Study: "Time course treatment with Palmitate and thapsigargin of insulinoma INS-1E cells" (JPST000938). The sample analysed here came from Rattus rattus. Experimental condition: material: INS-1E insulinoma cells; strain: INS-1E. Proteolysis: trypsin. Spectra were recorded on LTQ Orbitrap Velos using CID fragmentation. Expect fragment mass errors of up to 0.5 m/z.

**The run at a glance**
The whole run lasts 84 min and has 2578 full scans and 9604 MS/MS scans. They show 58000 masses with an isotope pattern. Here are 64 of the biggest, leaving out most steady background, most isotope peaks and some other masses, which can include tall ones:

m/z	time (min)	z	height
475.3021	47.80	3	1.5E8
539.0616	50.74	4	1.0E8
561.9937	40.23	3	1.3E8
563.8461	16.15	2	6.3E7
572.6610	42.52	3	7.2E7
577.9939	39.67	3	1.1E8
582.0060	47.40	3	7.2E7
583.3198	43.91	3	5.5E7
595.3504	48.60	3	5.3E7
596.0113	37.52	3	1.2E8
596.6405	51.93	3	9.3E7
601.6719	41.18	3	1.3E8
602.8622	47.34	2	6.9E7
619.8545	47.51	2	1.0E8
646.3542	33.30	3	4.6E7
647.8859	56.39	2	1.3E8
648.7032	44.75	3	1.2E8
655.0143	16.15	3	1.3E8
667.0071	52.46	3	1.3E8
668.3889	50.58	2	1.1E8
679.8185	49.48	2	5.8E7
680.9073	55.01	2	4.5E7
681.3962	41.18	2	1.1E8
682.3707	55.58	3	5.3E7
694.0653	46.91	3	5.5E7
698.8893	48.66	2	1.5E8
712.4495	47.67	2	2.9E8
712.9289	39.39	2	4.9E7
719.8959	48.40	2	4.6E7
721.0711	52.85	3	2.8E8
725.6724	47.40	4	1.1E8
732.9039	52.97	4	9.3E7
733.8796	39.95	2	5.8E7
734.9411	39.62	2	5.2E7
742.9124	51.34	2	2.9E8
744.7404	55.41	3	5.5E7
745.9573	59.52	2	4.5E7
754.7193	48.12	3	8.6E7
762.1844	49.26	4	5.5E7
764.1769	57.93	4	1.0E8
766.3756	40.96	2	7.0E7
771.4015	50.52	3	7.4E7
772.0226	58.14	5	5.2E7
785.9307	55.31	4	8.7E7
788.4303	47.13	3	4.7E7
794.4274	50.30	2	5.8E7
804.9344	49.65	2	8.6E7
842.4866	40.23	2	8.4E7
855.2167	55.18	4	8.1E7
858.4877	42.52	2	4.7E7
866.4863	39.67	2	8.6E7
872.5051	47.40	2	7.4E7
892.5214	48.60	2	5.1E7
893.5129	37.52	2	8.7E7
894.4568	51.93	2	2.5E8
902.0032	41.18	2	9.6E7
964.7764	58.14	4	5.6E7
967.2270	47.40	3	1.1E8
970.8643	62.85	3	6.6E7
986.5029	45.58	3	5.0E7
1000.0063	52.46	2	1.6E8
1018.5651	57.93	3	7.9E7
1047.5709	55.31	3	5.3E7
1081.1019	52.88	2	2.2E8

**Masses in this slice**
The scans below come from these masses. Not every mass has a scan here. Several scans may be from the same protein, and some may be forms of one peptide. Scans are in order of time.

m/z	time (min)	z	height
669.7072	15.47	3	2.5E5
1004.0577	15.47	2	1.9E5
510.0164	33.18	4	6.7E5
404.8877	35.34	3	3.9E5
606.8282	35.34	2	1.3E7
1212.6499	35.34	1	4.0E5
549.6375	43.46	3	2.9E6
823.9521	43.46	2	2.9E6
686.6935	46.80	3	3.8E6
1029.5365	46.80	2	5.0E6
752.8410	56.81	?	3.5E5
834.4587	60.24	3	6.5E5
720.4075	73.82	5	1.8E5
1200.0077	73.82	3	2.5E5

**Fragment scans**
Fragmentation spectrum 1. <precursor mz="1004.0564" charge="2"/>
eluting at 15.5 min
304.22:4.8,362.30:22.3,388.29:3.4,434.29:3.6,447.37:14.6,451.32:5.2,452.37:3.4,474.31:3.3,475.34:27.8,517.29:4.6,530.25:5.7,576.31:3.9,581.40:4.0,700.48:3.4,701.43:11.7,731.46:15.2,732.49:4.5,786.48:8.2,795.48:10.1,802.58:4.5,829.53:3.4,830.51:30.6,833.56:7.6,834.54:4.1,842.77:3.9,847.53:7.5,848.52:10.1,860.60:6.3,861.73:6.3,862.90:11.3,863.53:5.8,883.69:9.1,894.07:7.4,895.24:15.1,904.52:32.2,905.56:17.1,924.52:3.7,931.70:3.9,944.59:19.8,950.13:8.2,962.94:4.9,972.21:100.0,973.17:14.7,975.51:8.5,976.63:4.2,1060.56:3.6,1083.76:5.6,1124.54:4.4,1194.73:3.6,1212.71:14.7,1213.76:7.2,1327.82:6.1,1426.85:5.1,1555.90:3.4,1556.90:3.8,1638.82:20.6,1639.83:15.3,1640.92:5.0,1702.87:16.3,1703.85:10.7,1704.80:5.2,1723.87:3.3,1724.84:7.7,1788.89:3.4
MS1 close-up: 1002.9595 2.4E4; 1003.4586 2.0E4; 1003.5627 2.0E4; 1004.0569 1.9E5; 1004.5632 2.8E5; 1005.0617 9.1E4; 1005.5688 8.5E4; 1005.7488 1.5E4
Labelled peaks: 434.29 -> y1-17, 451.32 -> y1, 581.40 -> b2, 795.48 -> b4, 883.69 -> y2, 924.52 -> b5, 1083.76 -> y4, 1124.54 -> b7, 1194.73 -> y5-18, 1212.71 -> y5, 1213.76 -> y5+i, 1327.82 -> y6, 1426.85 -> y7, 1555.90 -> y8, 1556.90 -> b8
Assignment: (+304.21)-M(+15.99)EVDEAEK(+304.21)K(+304.21)
P(correct): 90%

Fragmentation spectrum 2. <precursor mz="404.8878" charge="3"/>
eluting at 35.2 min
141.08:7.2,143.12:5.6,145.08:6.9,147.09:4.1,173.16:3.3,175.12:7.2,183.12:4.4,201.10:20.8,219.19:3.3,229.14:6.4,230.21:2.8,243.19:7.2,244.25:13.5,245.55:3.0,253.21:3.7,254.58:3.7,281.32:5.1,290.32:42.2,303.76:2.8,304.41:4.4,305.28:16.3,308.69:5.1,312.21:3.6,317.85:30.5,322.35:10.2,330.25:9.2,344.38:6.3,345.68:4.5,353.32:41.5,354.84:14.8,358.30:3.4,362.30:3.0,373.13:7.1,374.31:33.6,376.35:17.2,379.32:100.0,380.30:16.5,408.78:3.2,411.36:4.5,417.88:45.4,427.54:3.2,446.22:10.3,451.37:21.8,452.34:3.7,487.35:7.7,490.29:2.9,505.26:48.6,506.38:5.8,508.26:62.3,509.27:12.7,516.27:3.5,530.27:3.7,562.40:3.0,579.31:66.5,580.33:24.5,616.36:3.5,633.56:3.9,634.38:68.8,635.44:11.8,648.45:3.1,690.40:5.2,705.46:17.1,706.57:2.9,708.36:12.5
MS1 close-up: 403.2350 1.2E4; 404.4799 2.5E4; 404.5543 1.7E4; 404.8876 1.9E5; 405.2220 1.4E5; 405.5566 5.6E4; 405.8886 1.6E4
Labelled peaks: 175.12 -> y1, 290.32 -> y5^2, 305.28 -> y2-17, 317.85 -> b3^2, 322.35 -> y2, 353.32 -> b4^2, 354.84 -> y6^2, 379.32 -> y3, 380.30 -> y3+i, 411.36 -> y7^2, 417.88 -> b5^2, 446.22 -> b6^2, 487.35 -> b2-18, 505.26 -> b2, 506.38 -> b2+i, 508.26 -> y4, 509.27 -> y4+i, 579.31 -> y5, 580.33 -> y5+i, 616.36 -> b3-18, 634.38 -> b3, 635.44 -> b3+i, 705.46 -> b4, 706.57 -> b4+i, 708.36 -> y6
Assignment: (+304.21)-SLEAEGFR
P(correct): 99%

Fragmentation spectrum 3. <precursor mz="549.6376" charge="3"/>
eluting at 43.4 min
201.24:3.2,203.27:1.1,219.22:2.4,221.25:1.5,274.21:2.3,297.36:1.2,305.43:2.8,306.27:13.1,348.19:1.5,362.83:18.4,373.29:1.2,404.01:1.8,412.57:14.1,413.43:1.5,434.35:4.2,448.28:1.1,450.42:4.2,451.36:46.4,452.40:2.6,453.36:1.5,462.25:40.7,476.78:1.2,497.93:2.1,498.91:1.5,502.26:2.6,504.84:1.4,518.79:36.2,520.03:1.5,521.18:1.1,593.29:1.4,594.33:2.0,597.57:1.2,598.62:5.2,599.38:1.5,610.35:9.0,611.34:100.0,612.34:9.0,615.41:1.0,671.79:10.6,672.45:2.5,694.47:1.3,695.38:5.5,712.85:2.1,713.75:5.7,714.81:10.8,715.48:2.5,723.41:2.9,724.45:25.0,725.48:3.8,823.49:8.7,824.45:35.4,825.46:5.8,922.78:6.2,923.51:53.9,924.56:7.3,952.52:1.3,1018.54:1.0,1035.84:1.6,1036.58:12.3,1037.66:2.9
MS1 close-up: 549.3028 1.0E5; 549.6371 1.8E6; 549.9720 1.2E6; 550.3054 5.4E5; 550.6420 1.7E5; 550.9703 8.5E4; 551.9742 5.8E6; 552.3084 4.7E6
Labelled peaks: 306.27 -> y2^2, 362.83 -> y3^2, 412.57 -> y4^2 or b4^2, 451.36 -> y1, 452.40 -> y1+i, 462.25 -> b5^2, 518.79 -> b6^2, 594.33 -> y2-17, 611.34 -> y2, 612.34 -> y2+i, 695.38 -> b3, 724.45 -> y3, 725.48 -> y3+i, 823.49 -> y4, 824.45 -> b4, 825.46 -> b4+i, 923.51 -> b5, 924.56 -> b5+i, 952.52 -> y5, 1036.58 -> b6, 1037.66 -> b6+i
Assignment: (+304.21)-ENFEVLC(+57.02)K(+304.21)
P(correct): 99%

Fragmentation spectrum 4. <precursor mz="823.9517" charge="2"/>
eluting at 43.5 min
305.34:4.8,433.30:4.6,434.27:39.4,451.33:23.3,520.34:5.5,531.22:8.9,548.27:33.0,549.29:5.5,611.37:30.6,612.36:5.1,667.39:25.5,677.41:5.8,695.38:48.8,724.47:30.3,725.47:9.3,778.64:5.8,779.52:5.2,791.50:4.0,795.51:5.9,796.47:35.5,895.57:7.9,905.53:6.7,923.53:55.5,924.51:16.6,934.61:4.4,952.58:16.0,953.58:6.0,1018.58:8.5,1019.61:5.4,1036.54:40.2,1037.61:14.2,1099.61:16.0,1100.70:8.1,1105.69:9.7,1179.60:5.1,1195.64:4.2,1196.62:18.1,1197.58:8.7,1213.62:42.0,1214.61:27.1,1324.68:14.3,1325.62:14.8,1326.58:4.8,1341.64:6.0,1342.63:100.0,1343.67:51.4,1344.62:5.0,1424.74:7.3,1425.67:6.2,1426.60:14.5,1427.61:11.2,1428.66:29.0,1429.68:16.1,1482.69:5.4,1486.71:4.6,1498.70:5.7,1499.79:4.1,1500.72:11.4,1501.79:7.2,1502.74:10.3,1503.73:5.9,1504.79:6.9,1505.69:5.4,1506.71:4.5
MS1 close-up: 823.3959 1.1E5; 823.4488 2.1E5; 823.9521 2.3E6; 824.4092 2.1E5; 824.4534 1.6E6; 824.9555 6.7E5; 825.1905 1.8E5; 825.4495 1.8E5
The same neutral mass as scan 3, in a different charge state and at about the same time. Recurring here: that scan's b3, b5, b6, y1, y2, y3 and y5.
Labelled peaks: 433.30 -> y1-18, 434.27 -> b1, 451.33 -> y1, 520.34 -> a2, 531.22 -> b2-17, 548.27 -> b2, 549.29 -> b2+i, 611.37 -> y2, 612.36 -> y2+i, 667.39 -> a3, 677.41 -> b3-18, 695.38 -> b3, 724.47 -> y3, 725.47 -> y3+i, 796.47 -> a4, 895.57 -> a5, 905.53 -> b5-18, 923.53 -> b5, 924.51 -> b5+i, 934.61 -> y5-18, 952.58 -> y5, 953.58 -> y5+i, 1018.58 -> b6-18, 1036.54 -> b6, 1037.61 -> b6+i, 1099.61 -> y6, 1100.70 -> y6+i, 1179.60 -> b7-17, 1195.64 -> y7-18, 1196.62 -> b7, 1197.58 -> b7+i, 1213.62 -> y7, 1214.61 -> y7+i
Assignment: (+304.21)-ENFEVLC(+57.02)K(+304.21)
P(correct): 99%

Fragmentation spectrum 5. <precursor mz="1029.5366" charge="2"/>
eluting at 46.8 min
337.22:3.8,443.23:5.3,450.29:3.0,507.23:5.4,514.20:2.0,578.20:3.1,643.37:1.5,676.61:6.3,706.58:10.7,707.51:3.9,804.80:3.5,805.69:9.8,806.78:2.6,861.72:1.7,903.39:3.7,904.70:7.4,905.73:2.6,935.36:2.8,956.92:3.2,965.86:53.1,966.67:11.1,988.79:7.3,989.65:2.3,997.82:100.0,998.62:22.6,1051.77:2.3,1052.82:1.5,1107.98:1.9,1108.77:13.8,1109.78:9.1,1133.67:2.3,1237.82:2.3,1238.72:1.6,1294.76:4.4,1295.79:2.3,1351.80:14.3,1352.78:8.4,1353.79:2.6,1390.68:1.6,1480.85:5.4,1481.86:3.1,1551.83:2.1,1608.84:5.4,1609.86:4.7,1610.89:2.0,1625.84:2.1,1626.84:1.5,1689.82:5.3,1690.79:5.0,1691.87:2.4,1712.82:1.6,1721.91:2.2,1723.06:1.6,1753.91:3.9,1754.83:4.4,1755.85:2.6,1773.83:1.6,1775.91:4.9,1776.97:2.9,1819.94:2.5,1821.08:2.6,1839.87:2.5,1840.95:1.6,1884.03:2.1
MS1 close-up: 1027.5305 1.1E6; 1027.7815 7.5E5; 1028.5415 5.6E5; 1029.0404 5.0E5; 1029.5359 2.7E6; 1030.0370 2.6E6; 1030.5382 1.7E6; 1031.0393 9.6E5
Labelled peaks: 337.22 -> b2, 450.29 -> b3, 507.23 -> b4, 578.20 -> b5, 676.61 -> y10^2, 706.58 -> y3, 805.69 -> y4, 806.78 -> y4+i, 904.70 -> y5, 905.73 -> y5+i, 935.36 -> y15^2, 1051.77 -> y6, 1052.82 -> y6+i, 1108.77 -> y7, 1109.78 -> y7+i, 1237.82 -> y8, 1238.72 -> y8+i, 1294.76 -> y9, 1295.79 -> y9+i, 1351.80 -> y10, 1480.85 -> y11, 1481.86 -> y11+i, 1551.83 -> y12, 1608.84 -> y13, 1609.86 -> y13+i, 1721.91 -> y14, 1723.06 -> y14+i, 1884.03 -> b15
Assignment: (+42.01)-M(+15.99)M(+15.99)LGAEGGEGFVVK(+304.21)VR
P(correct): 99%

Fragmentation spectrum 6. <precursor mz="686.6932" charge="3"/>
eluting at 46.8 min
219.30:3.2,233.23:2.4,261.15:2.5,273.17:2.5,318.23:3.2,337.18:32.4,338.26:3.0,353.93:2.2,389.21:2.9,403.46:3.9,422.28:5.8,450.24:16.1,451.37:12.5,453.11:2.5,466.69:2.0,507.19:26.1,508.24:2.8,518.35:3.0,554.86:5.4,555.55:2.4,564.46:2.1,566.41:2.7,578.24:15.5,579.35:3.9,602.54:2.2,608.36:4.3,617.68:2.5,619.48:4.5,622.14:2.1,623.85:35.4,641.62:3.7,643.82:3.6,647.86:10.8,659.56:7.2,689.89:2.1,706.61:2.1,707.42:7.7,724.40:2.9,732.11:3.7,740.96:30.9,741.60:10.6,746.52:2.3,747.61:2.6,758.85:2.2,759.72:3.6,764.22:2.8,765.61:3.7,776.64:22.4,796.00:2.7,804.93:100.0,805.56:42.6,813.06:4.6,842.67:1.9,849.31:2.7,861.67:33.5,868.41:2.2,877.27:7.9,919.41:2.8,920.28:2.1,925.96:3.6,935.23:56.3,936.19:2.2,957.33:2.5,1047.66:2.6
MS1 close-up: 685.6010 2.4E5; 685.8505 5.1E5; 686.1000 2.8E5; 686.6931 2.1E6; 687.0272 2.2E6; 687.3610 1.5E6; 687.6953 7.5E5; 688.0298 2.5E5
Same neutral mass as scan 5, at another charge and at about the same time. Shared peaks include scan 5's b2, b3, b4, b5, y3, y4 and y15^2.
Labelled peaks: 337.18 -> b2, 422.28 -> a3, 450.24 -> b3, 507.19 -> b4, 508.24 -> b4+i, 578.24 -> b5, 579.35 -> b5+i, 619.48 -> y8^2, 623.85 -> y15^3, 647.86 -> y9^2, 706.61 -> y3, 707.42 -> b6, 740.96 -> y11^2, 776.64 -> y12^2, 804.93 -> y13^2, 805.56 -> y4, 861.67 -> y14^2, 935.23 -> y15^2
Assignment: (+42.01)-M(+15.99)M(+15.99)LGAEGGEGFVVK(+304.21)VR
P(correct): 99%

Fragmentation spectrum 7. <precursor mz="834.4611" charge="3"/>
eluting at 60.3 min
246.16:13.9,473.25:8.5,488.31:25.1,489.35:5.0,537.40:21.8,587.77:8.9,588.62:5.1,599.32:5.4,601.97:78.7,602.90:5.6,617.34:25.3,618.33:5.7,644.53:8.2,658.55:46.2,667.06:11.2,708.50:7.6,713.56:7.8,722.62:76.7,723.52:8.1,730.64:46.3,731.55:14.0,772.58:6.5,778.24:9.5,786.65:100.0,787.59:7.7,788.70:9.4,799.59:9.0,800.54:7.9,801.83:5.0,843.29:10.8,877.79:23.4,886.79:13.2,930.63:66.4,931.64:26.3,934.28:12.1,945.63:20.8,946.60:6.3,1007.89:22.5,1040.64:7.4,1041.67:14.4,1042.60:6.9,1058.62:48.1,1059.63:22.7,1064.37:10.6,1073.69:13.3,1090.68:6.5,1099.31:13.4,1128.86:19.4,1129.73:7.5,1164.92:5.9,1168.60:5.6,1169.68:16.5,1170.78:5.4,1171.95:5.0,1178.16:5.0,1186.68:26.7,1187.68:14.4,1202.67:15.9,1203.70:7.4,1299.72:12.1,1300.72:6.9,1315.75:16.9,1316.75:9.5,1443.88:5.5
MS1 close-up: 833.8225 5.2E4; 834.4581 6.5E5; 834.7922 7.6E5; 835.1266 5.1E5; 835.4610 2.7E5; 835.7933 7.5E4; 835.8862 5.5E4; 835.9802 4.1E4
Labelled peaks: 246.16 -> y2, 473.25 -> b5^2, 488.31 -> y4, 489.35 -> y4+i, 537.40 -> b6^2, 599.32 -> y5-18, 601.97 -> b7^2, 617.34 -> y5, 618.33 -> y5+i, 658.55 -> b8^2, 722.62 -> b9^2, 730.64 -> y6, 731.55 -> y6+i, 786.65 -> b10^2, 799.59 -> b4-17 or y7-18, 843.29 -> b11^2 or y14^2, 886.79 -> b12^2, 930.63 -> y8, 931.64 -> y8+i, 934.28 -> b13-18^2, 945.63 -> b5, 946.60 -> b5+i, 1007.89 -> b14^2, 1040.64 -> y9-18, 1058.62 -> y9, 1059.63 -> y9+i, 1064.37 -> b15^2, 1073.69 -> b6, 1128.86 -> b16^2, 1168.60 -> y10-18, 1169.68 -> y10-17, 1170.78 -> y10-17+i, 1186.68 -> y10, 1187.68 -> y10+i, 1202.67 -> b7, 1203.70 -> b7+i, 1299.72 -> y11, 1300.72 -> y11+i, 1315.75 -> b8, 1316.75 -> b8+i, 1443.88 -> b9
Assignment: (+304.21)-NRQLEQELQQLSLELEAR
P(correct): 99%

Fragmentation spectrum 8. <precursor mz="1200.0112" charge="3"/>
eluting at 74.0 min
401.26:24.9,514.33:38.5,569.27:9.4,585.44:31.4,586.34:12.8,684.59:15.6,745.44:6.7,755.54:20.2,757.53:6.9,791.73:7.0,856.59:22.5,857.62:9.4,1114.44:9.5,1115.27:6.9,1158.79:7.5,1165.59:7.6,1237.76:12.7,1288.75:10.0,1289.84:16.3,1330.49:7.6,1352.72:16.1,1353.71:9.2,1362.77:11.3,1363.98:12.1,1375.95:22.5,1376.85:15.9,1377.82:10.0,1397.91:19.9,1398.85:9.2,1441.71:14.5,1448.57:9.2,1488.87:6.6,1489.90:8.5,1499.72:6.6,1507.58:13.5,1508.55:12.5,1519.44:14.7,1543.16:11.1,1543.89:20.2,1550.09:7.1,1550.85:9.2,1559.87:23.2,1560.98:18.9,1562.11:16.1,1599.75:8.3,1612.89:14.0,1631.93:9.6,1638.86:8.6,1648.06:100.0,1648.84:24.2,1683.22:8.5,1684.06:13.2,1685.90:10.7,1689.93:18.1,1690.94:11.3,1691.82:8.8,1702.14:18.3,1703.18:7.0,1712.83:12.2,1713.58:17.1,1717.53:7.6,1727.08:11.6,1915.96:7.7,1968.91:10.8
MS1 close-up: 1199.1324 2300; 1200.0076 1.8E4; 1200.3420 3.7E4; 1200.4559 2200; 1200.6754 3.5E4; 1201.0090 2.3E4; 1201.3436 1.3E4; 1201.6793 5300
Labelled peaks: 401.26 -> b4, 514.33 -> y4, 569.27 -> b6-18, 585.44 -> y5, 586.34 -> y5+i, 684.59 -> y6, 745.44 -> y11^2, 755.54 -> y7, 856.59 -> y8, 857.62 -> y8+i, 1237.76 -> b9, 1288.75 -> y9, 1352.72 -> b10, 1353.71 -> b10+i, 1362.77 -> b22-18^2, 1375.95 -> y10, 1376.85 -> y10+i, 1488.87 -> y11, 1499.72 -> b11, 1507.58 -> b25^2, 1543.16 -> b26^2, 1550.09 -> y25^2, 1599.75 -> y26^2, 1612.89 -> b12, 1648.06 -> b28^2, 1684.06 -> b13 or y14-18, 1702.14 -> y14, 1703.18 -> y14+i, 1712.83 -> b29^2
Assignment: (+42.01)-TDAAVSFAK(+304.21)DFLAGGVAAAISK(+304.21)TAVAPIER
P(correct): 99%

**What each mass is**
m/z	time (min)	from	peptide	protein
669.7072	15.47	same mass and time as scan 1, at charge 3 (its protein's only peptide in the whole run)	(+304.21)-M(+15.99)EVDEAEK(+304.21)K(+304.21)	Psmd1 (rests on one peptide)
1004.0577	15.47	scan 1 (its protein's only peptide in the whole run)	(+304.21)-M(+15.99)EVDEAEK(+304.21)K(+304.21)	Psmd1 (rests on one peptide)
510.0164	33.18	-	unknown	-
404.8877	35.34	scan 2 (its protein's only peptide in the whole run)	(+304.21)-SLEAEGFR	Nfs1 (rests on one peptide)
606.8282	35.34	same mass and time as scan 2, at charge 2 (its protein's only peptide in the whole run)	(+304.21)-SLEAEGFR	Nfs1 (rests on one peptide)
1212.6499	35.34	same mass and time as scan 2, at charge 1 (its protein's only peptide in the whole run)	(+304.21)-SLEAEGFR	Nfs1 (rests on one peptide)
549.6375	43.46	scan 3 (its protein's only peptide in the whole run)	(+304.21)-ENFEVLC(+57.02)K(+304.21)	TF of Bos taurus, a contaminant (rests on one peptide)
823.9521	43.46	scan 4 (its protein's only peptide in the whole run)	(+304.21)-ENFEVLC(+57.02)K(+304.21)	TF of Bos taurus, a contaminant (rests on one peptide)
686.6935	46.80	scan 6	(+42.01)-M(+15.99)M(+15.99)LGAEGGEGFVVK(+304.21)VR	Hnrnph1
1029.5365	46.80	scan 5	(+42.01)-M(+15.99)M(+15.99)LGAEGGEGFVVK(+304.21)VR	Hnrnph1
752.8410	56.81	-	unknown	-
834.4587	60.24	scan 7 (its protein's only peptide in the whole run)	(+304.21)-NRQLEQELQQLSLELEAR	Lzts2 (rests on one peptide)
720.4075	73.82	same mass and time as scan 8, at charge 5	(+42.01)-TDAAVSFAK(+304.21)DFLAGGVAAAISK(+304.21)TAVAPIER	Slc25a5
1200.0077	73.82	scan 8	(+42.01)-TDAAVSFAK(+304.21)DFLAGGVAAAISK(+304.21)TAVAPIER	Slc25a5